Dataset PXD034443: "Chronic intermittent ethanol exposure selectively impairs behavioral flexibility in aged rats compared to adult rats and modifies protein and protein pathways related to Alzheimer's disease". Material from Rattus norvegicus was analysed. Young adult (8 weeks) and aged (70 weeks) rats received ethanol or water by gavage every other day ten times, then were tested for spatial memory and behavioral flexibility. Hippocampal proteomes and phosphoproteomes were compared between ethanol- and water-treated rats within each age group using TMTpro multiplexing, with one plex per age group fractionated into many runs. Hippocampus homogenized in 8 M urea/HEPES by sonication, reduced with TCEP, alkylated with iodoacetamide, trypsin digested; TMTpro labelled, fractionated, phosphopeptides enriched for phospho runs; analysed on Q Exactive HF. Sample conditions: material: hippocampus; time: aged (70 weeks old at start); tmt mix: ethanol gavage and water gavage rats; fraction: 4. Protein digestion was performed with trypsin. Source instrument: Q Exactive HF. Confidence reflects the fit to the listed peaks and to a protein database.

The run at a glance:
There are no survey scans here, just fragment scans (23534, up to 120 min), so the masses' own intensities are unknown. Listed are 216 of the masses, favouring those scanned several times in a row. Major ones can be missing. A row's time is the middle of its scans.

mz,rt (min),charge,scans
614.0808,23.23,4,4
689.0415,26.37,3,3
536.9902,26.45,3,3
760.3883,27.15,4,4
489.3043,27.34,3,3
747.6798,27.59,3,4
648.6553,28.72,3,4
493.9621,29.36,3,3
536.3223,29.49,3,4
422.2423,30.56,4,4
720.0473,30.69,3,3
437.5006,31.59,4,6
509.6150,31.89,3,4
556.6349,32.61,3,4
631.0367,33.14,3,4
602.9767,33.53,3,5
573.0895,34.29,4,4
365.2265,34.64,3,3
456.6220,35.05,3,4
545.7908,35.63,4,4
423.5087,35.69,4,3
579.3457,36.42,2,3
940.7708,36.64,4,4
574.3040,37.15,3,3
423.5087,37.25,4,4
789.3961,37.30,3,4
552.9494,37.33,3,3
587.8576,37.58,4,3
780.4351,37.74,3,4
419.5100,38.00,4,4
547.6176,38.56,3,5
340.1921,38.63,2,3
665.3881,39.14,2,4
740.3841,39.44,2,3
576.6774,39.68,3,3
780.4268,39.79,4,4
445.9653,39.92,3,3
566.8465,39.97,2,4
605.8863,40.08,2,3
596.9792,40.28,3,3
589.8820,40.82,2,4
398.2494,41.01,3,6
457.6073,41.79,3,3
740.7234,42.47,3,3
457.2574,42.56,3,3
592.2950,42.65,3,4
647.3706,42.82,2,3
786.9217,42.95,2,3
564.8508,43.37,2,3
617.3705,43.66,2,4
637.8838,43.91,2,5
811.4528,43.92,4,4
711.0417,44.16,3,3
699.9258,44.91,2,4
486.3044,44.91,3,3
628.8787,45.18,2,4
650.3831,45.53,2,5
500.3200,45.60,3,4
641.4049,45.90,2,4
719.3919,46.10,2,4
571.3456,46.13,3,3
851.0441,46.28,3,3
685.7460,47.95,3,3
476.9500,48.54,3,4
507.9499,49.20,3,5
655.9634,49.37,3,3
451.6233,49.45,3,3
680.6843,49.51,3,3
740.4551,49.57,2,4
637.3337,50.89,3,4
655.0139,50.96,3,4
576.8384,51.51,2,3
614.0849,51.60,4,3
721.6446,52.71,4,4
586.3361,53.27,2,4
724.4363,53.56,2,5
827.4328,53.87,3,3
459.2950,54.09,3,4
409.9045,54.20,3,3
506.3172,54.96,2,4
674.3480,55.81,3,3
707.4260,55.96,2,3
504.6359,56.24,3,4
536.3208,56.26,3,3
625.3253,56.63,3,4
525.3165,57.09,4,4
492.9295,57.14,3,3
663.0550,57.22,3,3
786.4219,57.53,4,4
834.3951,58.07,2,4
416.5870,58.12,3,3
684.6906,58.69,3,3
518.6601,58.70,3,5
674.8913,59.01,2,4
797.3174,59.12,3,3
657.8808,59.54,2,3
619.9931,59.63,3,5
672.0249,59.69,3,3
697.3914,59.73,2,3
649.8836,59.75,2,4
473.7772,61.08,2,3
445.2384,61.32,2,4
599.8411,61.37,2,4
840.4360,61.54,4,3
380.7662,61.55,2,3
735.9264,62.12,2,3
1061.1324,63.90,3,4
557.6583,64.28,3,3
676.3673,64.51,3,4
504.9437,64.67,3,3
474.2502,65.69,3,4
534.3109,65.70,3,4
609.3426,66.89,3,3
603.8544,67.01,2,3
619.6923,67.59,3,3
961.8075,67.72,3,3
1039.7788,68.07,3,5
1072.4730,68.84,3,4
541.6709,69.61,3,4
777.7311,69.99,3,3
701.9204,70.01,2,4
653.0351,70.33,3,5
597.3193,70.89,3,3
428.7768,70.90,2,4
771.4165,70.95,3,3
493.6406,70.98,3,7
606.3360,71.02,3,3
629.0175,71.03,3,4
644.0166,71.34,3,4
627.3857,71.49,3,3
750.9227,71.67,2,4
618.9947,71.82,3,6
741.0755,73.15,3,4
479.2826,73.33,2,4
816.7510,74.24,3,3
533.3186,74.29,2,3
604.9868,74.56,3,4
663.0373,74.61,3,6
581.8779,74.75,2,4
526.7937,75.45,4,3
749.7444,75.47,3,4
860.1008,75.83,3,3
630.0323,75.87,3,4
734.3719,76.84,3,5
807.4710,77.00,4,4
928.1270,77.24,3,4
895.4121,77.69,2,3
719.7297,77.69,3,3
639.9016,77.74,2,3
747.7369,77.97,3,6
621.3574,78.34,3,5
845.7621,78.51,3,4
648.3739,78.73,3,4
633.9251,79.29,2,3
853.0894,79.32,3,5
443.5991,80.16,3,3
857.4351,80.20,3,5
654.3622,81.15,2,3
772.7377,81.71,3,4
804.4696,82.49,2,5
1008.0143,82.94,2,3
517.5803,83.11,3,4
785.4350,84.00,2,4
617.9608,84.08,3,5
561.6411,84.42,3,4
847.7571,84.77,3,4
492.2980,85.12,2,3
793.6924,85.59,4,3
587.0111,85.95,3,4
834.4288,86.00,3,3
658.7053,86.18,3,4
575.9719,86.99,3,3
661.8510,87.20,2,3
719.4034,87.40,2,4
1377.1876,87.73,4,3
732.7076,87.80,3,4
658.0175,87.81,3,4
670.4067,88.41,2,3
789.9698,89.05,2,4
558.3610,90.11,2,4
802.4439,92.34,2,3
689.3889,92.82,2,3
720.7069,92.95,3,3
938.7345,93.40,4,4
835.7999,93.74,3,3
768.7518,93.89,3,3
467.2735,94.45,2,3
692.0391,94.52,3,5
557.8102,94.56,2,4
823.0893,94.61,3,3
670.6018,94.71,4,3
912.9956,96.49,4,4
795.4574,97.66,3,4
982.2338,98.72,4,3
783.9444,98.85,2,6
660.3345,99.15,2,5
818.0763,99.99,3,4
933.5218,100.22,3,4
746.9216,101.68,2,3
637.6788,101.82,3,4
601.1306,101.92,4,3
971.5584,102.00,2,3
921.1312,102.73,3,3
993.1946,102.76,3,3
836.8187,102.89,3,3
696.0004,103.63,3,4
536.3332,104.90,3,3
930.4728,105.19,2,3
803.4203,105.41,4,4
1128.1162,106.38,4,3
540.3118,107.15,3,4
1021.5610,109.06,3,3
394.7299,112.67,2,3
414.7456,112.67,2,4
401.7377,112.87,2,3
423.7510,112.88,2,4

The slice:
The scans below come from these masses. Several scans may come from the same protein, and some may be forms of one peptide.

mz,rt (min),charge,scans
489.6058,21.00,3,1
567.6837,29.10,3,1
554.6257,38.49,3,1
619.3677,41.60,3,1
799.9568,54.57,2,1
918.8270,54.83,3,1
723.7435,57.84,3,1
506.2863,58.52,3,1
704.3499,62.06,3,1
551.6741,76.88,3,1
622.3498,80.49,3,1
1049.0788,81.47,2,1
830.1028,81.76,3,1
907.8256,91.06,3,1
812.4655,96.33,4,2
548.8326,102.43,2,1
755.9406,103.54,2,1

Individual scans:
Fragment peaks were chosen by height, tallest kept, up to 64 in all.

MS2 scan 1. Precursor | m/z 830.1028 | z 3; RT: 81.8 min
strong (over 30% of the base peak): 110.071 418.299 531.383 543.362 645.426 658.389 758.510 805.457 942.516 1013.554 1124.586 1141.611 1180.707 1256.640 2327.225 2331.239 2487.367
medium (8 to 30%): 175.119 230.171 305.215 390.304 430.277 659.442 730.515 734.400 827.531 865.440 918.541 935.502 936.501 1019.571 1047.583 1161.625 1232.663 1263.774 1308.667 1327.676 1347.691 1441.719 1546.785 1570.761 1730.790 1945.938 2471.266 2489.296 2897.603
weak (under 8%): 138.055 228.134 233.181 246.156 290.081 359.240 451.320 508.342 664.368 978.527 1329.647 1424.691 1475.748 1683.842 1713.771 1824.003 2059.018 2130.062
Ranking: {"[TMTpro]-IINLC[Carbamidomethyl]ENADQAHFDLALAR": "high"}
Protein: HEAT repeat containing 5B (Heatr5b, A0ABK0LGW6)
Assignments: y1 at 175.12, y2 at 246.16, y3 at 359.24, y4 at 430.28, y5 at 543.36, y6 at 658.39, y7 at 805.46, y8 at 942.52, y9 at 1013.55, y10 at 1141.61, y11 at 1256.64, y12 at 1327.68, y13 at 1441.72, y14 at 1570.76, y15 at 1730.79, b1 at 418.30, b2 at 531.38, b3 at 645.43, b4 at 758.51, b5 at 918.54, b6 at 1047.58, b7 at 1161.63, b8 at 1232.66, b9 at 1347.69, b10 at 1475.75, b11 at 1546.79, b12 at 1683.84, b14 at 1945.94, b15 at 2059.02, b16 at 2130.06, y10-NH3 at 1124.59, y13-NH3 at 1424.69, y15-NH3 at 1713.77, a1 at 390.30, a4 at 730.52, internal-IN at 228.13, internal-C[Carbamidomethyl]E at 290.08, immonium H at 110.07, cleaved tag at 305.22

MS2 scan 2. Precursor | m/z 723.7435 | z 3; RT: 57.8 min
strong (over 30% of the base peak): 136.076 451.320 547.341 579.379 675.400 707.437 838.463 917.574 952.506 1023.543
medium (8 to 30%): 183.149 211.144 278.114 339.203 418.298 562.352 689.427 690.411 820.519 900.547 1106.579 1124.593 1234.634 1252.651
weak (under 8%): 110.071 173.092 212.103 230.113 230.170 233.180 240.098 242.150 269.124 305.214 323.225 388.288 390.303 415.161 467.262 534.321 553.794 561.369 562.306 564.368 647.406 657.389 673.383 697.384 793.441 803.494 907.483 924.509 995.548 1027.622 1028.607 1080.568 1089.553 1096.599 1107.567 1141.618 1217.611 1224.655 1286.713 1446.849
Ranking: {"[TMTpro]-IEQYNATQPLQQK[TMTpro]": "high"}
Protein: Ketohexokinase (Khk, Q02974)
Assignments: y1 at 451.32, y2 at 579.38, y3 at 707.44, y4 at 820.52, y5 at 917.57, b1 at 418.30, b2 at 547.34, b3 at 675.40, b4 at 838.46, b5 at 952.51, b6 at 1023.54, b7 at 1124.59, b8 at 1252.65, y2-H2O at 561.37, y2-NH3 at 562.35, y3-H2O at 689.43, y3-NH3 at 690.41, y4-NH3 at 803.49, y5-NH3 at 900.55, y6-NH3 at 1028.61, b3-H2O at 657.39, b7-H2O at 1106.58, b7-NH3 at 1107.57, b8-H2O at 1234.63, a1 at 390.30, a3 at 647.41, a5 at 924.51, a6 at 995.55, a7 at 1096.60, a8 at 1224.66, internal-AT at 173.09, internal-PL-CO at 183.15, internal-PL at 211.14, internal-TQ-H2O at 212.10, internal-TQ at 230.11, internal-LQ at 242.15, internal-YN at 278.11, internal-QPL at 339.20, internal-QPLQ at 467.26, immonium Y at 136.08, cleaved tag at 305.21

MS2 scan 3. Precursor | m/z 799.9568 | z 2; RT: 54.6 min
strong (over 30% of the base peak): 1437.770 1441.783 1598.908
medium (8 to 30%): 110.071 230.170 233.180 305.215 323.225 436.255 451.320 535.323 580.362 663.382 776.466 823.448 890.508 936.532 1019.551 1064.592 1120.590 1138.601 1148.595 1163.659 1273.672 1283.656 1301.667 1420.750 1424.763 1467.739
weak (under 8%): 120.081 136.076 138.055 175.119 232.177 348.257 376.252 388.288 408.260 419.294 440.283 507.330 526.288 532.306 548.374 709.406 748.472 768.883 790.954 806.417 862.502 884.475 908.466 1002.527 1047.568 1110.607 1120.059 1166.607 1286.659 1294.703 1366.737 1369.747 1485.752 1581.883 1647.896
Ranking: {"[TMTpro]-MVQLNEEK[TMTpro]": "high"}
Protein: Golgin B1 (Golgb1, G3V6A8)
Assignments: y1 at 451.32, y2 at 580.36, y3 at 709.41, y4 at 823.45, y5 at 936.53, y6 at 1064.59, y7 at 1163.66, b1 at 436.26, b2 at 535.32, b3 at 663.38, b4 at 776.47, b5 at 890.51, b6 at 1019.55, b7 at 1148.60, y4-NH3 at 806.42, y6-NH3 at 1047.57, b6-NH3 at 1002.53, a1 at 408.26, a2 at 507.33, a4 at 748.47, p-H2O++ at 790.95, p at 1598.91, cleaved tag at 305.22

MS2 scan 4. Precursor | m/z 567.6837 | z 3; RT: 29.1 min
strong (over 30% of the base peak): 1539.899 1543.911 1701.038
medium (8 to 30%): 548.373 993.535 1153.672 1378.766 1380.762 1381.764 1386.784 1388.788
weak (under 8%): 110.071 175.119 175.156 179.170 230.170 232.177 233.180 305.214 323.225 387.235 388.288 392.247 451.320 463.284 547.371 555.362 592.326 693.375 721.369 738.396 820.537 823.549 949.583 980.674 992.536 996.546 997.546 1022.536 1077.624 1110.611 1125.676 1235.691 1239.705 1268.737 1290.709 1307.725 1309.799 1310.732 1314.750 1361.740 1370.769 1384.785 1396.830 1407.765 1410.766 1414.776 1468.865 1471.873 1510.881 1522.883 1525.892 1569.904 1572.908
Ranking: {"[TMTpro]-EAESK[TMTpro]PK[TMTpro]": "medium", "[TMTpro]-EASEK[TMTpro]PK[TMTpro]": "very low"}
Protein: HEAT repeat containing 5B (Heatr5b, A0ABK0LGW6), if the peptide is right
Assignments (first sequence): y1 at 451.32, y2 at 548.37, y3 at 980.67, b4 at 721.37, b5 at 1153.67, a4 at 693.38, a5 at 1125.68, p at 1701.04, cleaved tag at 305.21

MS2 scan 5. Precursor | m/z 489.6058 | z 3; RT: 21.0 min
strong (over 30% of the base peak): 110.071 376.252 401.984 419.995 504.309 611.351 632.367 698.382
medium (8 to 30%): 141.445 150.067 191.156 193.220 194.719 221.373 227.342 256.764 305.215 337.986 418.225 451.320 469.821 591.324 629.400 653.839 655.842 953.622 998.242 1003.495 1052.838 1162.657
Ranking: {"[TMTpro]-AQQHSC[Carbamidomethyl]K[TMTpro]": "high"}
Protein: Pituitary adenylate cyclase-activating polypeptide type I receptor (Adcyap1r1, P32215)
Assignments: y1 at 451.32, y2 at 611.35, y3 at 698.38, y4++ at 418.23, b1 at 376.25, b2 at 504.31, b3 at 632.37, immonium H at 110.07, cleaved tag at 305.22

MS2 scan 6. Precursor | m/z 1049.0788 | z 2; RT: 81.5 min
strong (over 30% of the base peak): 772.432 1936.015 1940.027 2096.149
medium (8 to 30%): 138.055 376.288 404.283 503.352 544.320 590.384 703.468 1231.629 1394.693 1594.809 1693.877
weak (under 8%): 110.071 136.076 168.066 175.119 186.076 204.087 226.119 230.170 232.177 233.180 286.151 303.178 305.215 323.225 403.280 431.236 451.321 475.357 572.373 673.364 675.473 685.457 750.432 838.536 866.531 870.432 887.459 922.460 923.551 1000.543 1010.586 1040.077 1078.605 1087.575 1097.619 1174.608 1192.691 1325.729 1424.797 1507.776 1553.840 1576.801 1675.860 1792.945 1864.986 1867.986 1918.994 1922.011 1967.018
Ranking: {"[TMTpro]-VVSIYGSSIDVELQQR": "high"}
Protein: AP-1 complex subunit gamma (Ap1g1, A0A8I5Y697)
Assignments: y1 at 175.12, y2 at 303.18, y3 at 431.24, y4 at 544.32, y5 at 673.36, y6 at 772.43, y7 at 887.46, y8 at 1000.54, y9 at 1087.58, y10 at 1174.61, y11 at 1231.63, y12 at 1394.69, y13 at 1507.78, y14 at 1594.81, y15 at 1693.88, b1 at 404.28, b2 at 503.35, b3 at 590.38, b4 at 703.47, b5 at 866.53, b6 at 923.55, b7 at 1010.59, b8 at 1097.62, b10 at 1325.73, b11 at 1424.80, b12 at 1553.84, y2-NH3 at 286.15, y7-NH3 at 870.43, y14-H2O at 1576.80, y15-H2O at 1675.86, b3-H2O at 572.37, b4-H2O at 685.46, b9-H2O at 1192.69, a1 at 376.29, a2 at 475.36, a4 at 675.47, a5 at 838.54, p-H2O++ at 1040.08, immonium Y at 136.08, cleaved tag at 305.22

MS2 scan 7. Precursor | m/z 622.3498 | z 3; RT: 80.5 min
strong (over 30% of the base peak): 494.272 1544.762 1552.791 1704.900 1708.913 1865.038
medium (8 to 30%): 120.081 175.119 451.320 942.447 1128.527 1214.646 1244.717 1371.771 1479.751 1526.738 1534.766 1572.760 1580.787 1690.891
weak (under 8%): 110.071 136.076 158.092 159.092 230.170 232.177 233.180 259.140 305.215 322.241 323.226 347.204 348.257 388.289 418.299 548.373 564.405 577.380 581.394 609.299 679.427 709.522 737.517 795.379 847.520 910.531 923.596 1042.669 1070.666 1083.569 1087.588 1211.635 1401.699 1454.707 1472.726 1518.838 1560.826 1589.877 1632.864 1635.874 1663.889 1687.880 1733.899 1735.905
Ranking: {"[TMTpro]-K[TMTpro]WFWDFATR": "high"}
Protein: Hemopexin (Hpx, P20059)
Assignments: y1 at 175.12, y3 at 347.20, y4 at 494.27, y5 at 609.30, y6 at 795.38, y7 at 942.45, y8 at 1128.53, b1 at 737.52, b2 at 923.60, b3 at 1070.67, b5 at 1371.77, b6 at 1518.84, b7 at 1589.88, y1-NH3 at 158.09, y2-NH3 at 259.14, a1 at 709.52, a3 at 1042.67, p at 1865.04, immonium F at 120.08, immonium W at 159.09, cleaved tag at 305.22

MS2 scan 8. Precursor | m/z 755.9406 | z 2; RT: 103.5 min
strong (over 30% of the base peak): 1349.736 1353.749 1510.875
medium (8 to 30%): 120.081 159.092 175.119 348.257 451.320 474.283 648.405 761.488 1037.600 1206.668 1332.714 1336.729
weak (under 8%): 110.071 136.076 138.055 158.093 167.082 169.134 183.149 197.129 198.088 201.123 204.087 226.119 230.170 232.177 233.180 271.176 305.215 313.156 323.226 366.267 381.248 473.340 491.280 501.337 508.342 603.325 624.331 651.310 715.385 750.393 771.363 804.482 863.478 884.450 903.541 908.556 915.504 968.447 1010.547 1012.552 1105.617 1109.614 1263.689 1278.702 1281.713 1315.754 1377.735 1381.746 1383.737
Ranking: {"[TMTpro]-PVFIFEWLR": "high"}
Protein: HEAT repeat containing 5B (Heatr5b, A0ABK0LGW6)
Assignments: y1 at 175.12, y3 at 474.28, y4 at 603.33, y5 at 750.39, y6 at 863.48, y7 at 1010.55, y8 at 1109.61, b2 at 501.34, b3 at 648.41, b4 at 761.49, b5 at 908.56, b6 at 1037.60, y1-NH3 at 158.09, y2-NH3 at 271.18, a2 at 473.34, p at 1510.88, immonium F at 120.08, immonium W at 159.09, cleaved tag at 305.22

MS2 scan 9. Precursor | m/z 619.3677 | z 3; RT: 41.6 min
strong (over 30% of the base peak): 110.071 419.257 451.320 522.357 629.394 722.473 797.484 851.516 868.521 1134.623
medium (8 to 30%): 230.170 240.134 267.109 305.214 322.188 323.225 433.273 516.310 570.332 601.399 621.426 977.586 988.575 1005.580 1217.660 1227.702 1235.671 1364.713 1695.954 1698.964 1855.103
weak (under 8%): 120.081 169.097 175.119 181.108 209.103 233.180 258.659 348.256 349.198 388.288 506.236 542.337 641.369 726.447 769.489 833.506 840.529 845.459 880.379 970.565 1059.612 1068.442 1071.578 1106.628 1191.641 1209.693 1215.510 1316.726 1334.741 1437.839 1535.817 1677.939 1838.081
Ranking: {"[TMTpro]-NPLPAAHETVAK[TMTpro]": "high"}
Protein: Hemopexin (Hpx, P20059)
Assignments: y1 at 451.32, y2 at 522.36, y3 at 621.43, y4 at 722.47, y5 at 851.52, y6 at 988.58, y7 at 1059.61, y9 at 1227.70, y11 at 1437.84, b1 at 419.26, b2 at 516.31, b3 at 629.39, b4 at 726.45, b5 at 797.48, b6 at 868.52, b7 at 1005.58, b8 at 1134.62, b9 at 1235.67, b10 at 1334.74, y5-H2O at 833.51, y6-H2O at 970.57, y9-H2O at 1209.69, b9-H2O at 1217.66, b10-H2O at 1316.73, a3 at 601.40, a5 at 769.49, a6 at 840.53, a7 at 977.59, a8 at 1106.63, internal-PA at 169.10, internal-AH-CO at 181.11, internal-AH at 209.10, internal-PAA at 240.13, internal-HE at 267.11, internal-PAAHE at 506.24, immonium H at 110.07, cleaved tag at 305.21

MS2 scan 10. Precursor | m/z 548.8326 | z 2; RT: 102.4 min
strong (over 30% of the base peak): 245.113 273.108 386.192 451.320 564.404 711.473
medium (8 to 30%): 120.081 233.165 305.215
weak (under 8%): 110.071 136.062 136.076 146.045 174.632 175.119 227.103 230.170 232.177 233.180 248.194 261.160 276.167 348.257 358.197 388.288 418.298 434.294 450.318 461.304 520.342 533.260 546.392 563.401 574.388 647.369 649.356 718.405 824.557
Ranking: unidentified

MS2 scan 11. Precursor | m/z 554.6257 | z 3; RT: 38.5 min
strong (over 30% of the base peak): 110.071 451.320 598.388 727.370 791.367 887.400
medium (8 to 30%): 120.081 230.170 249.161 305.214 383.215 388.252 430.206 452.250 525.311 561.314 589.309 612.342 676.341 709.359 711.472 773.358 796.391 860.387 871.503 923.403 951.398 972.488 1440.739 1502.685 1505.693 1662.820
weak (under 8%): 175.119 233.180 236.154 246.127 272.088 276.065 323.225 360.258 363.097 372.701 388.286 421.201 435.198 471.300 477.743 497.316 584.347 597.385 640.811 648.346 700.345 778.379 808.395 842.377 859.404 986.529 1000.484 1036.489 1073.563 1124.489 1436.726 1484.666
Ranking: {"[TMTpro]-M[Oxidation]HSDC[Carbamidomethyl]IFK[TMTpro]": "high"}
Protein: Pituitary adenylate cyclase-activating polypeptide type I receptor (Adcyap1r1, P32215)
Assignments: y1 at 451.32, y2 at 598.39, y3 at 711.47, y4 at 871.50, y5 at 986.53, y6 at 1073.56, b1 at 452.25, b2 at 589.31, b3 at 676.34, b4 at 791.37, b5 at 951.40, b2-CH4SO at 525.31, b3-CH4SO at 612.34, b4-CH4SO at 727.37, b4-H2O at 773.36, b5-CH4SO at 887.40, b6-CH4SO at 1000.48, a2 at 561.31, a3 at 648.35, a5 at 923.40, internal-DC[Carbamidomethyl] at 276.07, internal-SDC[Carbamidomethyl] at 363.10, immonium H at 110.07, immonium F at 120.08, cleaved tag at 305.21

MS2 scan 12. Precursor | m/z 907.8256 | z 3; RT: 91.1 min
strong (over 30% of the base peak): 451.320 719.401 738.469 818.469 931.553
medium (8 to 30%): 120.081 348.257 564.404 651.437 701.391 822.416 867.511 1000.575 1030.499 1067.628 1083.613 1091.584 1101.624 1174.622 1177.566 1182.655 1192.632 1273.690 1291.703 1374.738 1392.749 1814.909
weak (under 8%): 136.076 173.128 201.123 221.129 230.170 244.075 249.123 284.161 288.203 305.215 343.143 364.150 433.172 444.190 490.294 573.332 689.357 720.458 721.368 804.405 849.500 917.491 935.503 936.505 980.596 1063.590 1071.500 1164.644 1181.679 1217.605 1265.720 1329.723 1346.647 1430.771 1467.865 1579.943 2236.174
Ranking: {"[TMTpro]-GQTQVLC[Carbamidomethyl]TVTFDSLESSIK[TMTpro]": "high"}
Protein: Polyribonucleotide nucleotidyltransferase 1, mitochondrial (Pnpt1, G3V6G7)
Assignments: y1 at 451.32, y2 at 564.40, y3 at 651.44, y4 at 738.47, y5 at 867.51, y6 at 980.60, y7 at 1067.63, y8 at 1182.66, y9 at 1329.72, y10 at 1430.77, b2 at 490.29, b4 at 719.40, b5 at 818.47, b6 at 931.55, b7 at 1091.58, b8 at 1192.63, b9 at 1291.70, b10 at 1392.75, y4-H2O at 720.46, y5-H2O at 849.50, y8-H2O at 1164.64, b3-H2O at 573.33, b4-H2O at 701.39, b8-H2O at 1174.62, b9-H2O at 1273.69, b10-H2O at 1374.74, a7 at 1063.59, internal-TV-CO at 173.13, internal-TV at 201.12, internal-TF-CO at 221.13, internal-TF at 249.12, internal-TFD at 364.15, immonium F at 120.08, cleaved tag at 305.22

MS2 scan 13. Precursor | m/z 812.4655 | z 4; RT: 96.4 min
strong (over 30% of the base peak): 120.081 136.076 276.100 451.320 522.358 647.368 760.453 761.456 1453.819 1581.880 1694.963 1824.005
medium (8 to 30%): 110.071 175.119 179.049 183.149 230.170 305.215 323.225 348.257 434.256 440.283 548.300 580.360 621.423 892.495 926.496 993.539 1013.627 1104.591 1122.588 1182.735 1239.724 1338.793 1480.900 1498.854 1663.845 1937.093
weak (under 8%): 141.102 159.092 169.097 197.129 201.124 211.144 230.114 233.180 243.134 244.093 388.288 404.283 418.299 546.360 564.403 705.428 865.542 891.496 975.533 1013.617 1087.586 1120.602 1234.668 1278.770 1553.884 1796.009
Ranking: {"[TMTpro]-EK[TMTpro]FPEVDQLEIIESFNVVAK[TMTpro]": "high"}
Protein: Polyribonucleotide nucleotidyltransferase 1, mitochondrial (Pnpt1, G3V6G7)
Assignments: y1 at 451.32, y2 at 522.36, y3 at 621.42, b1 at 434.26, b3 at 1013.63, b5 at 1239.72, b6 at 1338.79, b7 at 1453.82, b8 at 1581.88, b9 at 1694.96, b10 at 1824.01, b11 at 1937.09, y9-NH3++ at 647.37, a8 at 1553.88, a10 at 1796.01, internal-LE at 243.13, internal-DQ at 244.09, immonium F at 120.08, cleaved tag at 305.22

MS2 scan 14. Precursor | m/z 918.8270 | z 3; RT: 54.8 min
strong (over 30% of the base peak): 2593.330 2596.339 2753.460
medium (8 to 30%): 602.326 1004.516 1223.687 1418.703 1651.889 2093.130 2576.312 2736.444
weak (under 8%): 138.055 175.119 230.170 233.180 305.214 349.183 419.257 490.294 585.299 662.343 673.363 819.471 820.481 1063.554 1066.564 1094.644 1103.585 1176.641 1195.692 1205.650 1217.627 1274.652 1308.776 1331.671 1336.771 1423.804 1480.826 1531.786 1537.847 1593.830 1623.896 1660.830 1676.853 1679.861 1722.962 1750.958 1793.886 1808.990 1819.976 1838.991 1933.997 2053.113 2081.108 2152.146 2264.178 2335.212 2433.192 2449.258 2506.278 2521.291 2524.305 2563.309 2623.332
Ranking: {"[TMTpro]-NAGDK[TMTpro]EISGGNVSPFAPGVSSR": "high"}
Protein: HEAT repeat containing 5B (Heatr5b, A0ABK0LGW6)
Assignments: y1 at 175.12, y3 at 349.18, y6 at 602.33, y7 at 673.36, y10 at 1004.52, y11 at 1103.59, y12 at 1217.63, y13 at 1274.65, y14 at 1331.67, y15 at 1418.70, y16 at 1531.79, y17 at 1660.83, y18 at 2093.13, b1 at 419.26, b2 at 490.29, b4 at 662.34, b5 at 1094.64, b6 at 1223.69, b7 at 1336.77, b8 at 1423.80, b9 at 1480.83, b10 at 1537.85, b11 at 1651.89, b12 at 1750.96, y6-NH3 at 585.30, b13-H2O at 1819.98, b21-NH3 at 2563.31, a6 at 1195.69, a7 at 1308.78, a11 at 1623.90, a12 at 1722.96, cleaved tag at 305.21

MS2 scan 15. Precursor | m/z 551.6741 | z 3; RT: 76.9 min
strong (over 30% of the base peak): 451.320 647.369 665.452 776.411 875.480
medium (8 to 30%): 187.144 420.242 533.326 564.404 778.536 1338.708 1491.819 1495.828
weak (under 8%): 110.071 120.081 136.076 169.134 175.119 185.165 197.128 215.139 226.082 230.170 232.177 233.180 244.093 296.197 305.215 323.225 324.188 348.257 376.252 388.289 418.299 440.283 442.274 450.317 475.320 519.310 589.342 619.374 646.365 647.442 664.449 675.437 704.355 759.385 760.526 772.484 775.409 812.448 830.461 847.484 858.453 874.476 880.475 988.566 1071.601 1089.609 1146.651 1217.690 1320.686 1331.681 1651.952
Ranking: {"[TMTpro]-DLNEVITIK[TMTpro]": "high"}
Protein: Golgin B1 (Golgb1, G3V6A8)
Assignments: y1 at 451.32, y2 at 564.40, y3 at 665.45, y4 at 778.54, b1 at 420.24, b2 at 533.33, b3 at 647.37, b4 at 776.41, b5 at 875.48, b6 at 988.57, b7 at 1089.61, y3-H2O at 647.44, y4-H2O at 760.53, b4-NH3 at 759.39, b5-NH3 at 858.45, b7-H2O at 1071.60, a3 at 619.37, a5 at 847.48, internal-IT-CO at 187.14, internal-IT-H2O at 197.13, internal-IT at 215.14, internal-NE-H2O at 226.08, internal-NE at 244.09, cleaved tag at 305.22

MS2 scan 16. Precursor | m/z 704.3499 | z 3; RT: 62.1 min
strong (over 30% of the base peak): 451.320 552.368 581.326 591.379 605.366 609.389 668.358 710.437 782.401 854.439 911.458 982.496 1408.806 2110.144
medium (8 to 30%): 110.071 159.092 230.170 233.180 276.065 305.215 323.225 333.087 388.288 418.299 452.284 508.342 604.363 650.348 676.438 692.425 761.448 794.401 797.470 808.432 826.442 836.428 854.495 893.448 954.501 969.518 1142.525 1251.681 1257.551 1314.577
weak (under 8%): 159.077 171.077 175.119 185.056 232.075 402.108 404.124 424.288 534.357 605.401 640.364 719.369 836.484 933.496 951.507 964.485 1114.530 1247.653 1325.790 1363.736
Ranking: {"[TMTpro]-FESWGAC[Carbamidomethyl]DGSTGTK[TMTpro]": "high"}
Protein: Midkine (Mdk, Q9R1S9)
Assignments: y1 at 451.32, y2 at 552.37, y3 at 609.39, y4 at 710.44, y5 at 797.47, y6 at 854.50, y7 at 969.52, b1 at 452.28, b2 at 581.33, b3 at 668.36, b4 at 854.44, b5 at 911.46, b6 at 982.50, b7 at 1142.53, b8 at 1257.55, b9 at 1314.58, y2-H2O at 534.36, y3-H2O at 591.38, y4-H2O at 692.43, y6-H2O at 836.48, y7-H2O at 951.51, b3-H2O at 650.35, b4-H2O at 836.43, b5-H2O at 893.45, b6-H2O at 964.49, a1 at 424.29, a3 at 640.36, a4 at 826.44, a6 at 954.50, a7 at 1114.53, internal-TG at 159.08, internal-AC[Carbamidomethyl] at 232.08, internal-C[Carbamidomethyl]D at 276.07, internal-C[Carbamidomethyl]DG at 333.09, internal-GAC[Carbamidomethyl]D at 404.12, immonium W at 159.09, cleaved tag at 305.22

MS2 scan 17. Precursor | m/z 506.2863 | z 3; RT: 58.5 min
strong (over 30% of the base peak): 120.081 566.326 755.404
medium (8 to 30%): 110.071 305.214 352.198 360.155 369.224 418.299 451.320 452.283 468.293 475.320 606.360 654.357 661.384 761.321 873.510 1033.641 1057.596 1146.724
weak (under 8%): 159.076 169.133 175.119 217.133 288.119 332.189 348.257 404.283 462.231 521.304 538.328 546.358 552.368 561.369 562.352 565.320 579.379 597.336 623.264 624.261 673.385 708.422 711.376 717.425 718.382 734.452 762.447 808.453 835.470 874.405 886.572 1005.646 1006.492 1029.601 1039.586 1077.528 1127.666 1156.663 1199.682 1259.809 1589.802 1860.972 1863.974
Ranking: {"[TMTpro]-FNPVTGEVPPR": "high"}
Protein: Hemopexin (Hpx, P20059)
Assignments: y1 at 175.12, y3 at 369.22, y4 at 468.29, y5 at 597.34, y6 at 654.36, y7 at 755.40, b1 at 452.28, b2 at 566.33, b4 at 762.45, y3-NH3 at 352.20, a2 at 538.33, a4 at 734.45, internal-TG at 159.08, internal-TGE at 288.12, immonium F at 120.08, cleaved tag at 305.21

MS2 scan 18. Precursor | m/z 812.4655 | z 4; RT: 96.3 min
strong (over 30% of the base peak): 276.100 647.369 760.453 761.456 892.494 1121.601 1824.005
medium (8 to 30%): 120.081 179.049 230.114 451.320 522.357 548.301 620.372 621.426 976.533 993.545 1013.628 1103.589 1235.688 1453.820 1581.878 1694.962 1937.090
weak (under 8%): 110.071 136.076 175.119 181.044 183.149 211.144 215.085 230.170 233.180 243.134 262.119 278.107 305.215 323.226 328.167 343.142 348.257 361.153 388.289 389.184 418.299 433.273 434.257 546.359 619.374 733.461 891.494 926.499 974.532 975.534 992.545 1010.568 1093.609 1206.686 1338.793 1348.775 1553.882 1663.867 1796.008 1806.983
The same precursor as scan 13 and at about the same time. Shared peaks include that scan's b7, b8, b9, b10, b11, y1, y2 and y3.
Ranking: {"[TMTpro]-EK[TMTpro]FPEVDQLEIIESFNVVAK[TMTpro]": "high"}
Protein: Polyribonucleotide nucleotidyltransferase 1, mitochondrial (Pnpt1, G3V6G7)
Assignments: y1 at 451.32, y2 at 522.36, y3 at 621.43, b1 at 434.26, b3 at 1013.63, b5++ at 620.37, b6 at 1338.79, b7 at 1453.82, b8 at 1581.88, b9 at 1694.96, b10 at 1824.01, b11 at 1937.09, y9-NH3++ at 647.37, b10-NH3 at 1806.98, a8 at 1553.88, a10 at 1796.01, immonium F at 120.08, cleaved tag at 305.22

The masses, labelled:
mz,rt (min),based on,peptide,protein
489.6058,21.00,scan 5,[TMTpro]-AQQHSC[Carbamidomethyl]K[TMTpro],Adcyap1r1
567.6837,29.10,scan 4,[TMTpro]-EAESK[TMTpro]PK[TMTpro] (uncertain),"Heatr5b, if the peptide is right"
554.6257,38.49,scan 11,[TMTpro]-M[Oxidation]HSDC[Carbamidomethyl]IFK[TMTpro],Adcyap1r1
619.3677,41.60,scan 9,[TMTpro]-NPLPAAHETVAK[TMTpro],Hpx
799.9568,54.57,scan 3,[TMTpro]-MVQLNEEK[TMTpro],Golgb1
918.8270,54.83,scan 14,[TMTpro]-NAGDK[TMTpro]EISGGNVSPFAPGVSSR,Heatr5b
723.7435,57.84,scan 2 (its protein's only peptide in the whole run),[TMTpro]-IEQYNATQPLQQK[TMTpro],Khk (rests on one peptide)
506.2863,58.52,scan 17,[TMTpro]-FNPVTGEVPPR,Hpx
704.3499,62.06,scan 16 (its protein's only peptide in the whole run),[TMTpro]-FESWGAC[Carbamidomethyl]DGSTGTK[TMTpro],Mdk (rests on one peptide)
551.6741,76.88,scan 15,[TMTpro]-DLNEVITIK[TMTpro],Golgb1
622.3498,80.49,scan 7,[TMTpro]-K[TMTpro]WFWDFATR,Hpx
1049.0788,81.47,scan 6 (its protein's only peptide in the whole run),[TMTpro]-VVSIYGSSIDVELQQR,Ap1g1 (rests on one peptide)
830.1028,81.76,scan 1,[TMTpro]-IINLC[Carbamidomethyl]ENADQAHFDLALAR,Heatr5b
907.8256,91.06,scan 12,[TMTpro]-GQTQVLC[Carbamidomethyl]TVTFDSLESSIK[TMTpro],Pnpt1
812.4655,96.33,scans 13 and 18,[TMTpro]-EK[TMTpro]FPEVDQLEIIESFNVVAK[TMTpro],Pnpt1
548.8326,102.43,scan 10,unlabelled,-
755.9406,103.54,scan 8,[TMTpro]-PVFIFEWLR,Heatr5b

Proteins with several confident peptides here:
- Scans 1, 8 and 14: 3 peptides of HEAT repeat containing 5B (Heatr5b, A0ABK0LGW6). These scans cover residues 31-39, 1119-1140 and 1266-1284 of its 2078 residues. Scan 4 may belong here too.
- Scans 3 and 15: 2 peptides of Golgin B1 (Golgb1, G3V6A8). These scans cover residues 906-913 and 2516-2524 of its 3228 residues.
- Scans 5 and 11: 2 peptides of Pituitary adenylate cyclase-activating polypeptide type I receptor (Adcyap1r1, P32215). These scans cover residues 20-27 and 389-395 of its 523 residues.
- Scans 7, 9 and 17: 3 peptides of Hemopexin (Hpx, P20059). These scans cover residues 24-35, 166-174 and 208-218 of its 460 residues.
- Scans 12, 13 and 18: 2 peptides of Polyribonucleotide nucleotidyltransferase 1, mitochondrial (Pnpt1, G3V6G7). These scans cover residues 326-345 and 389-407 of its 784 residues.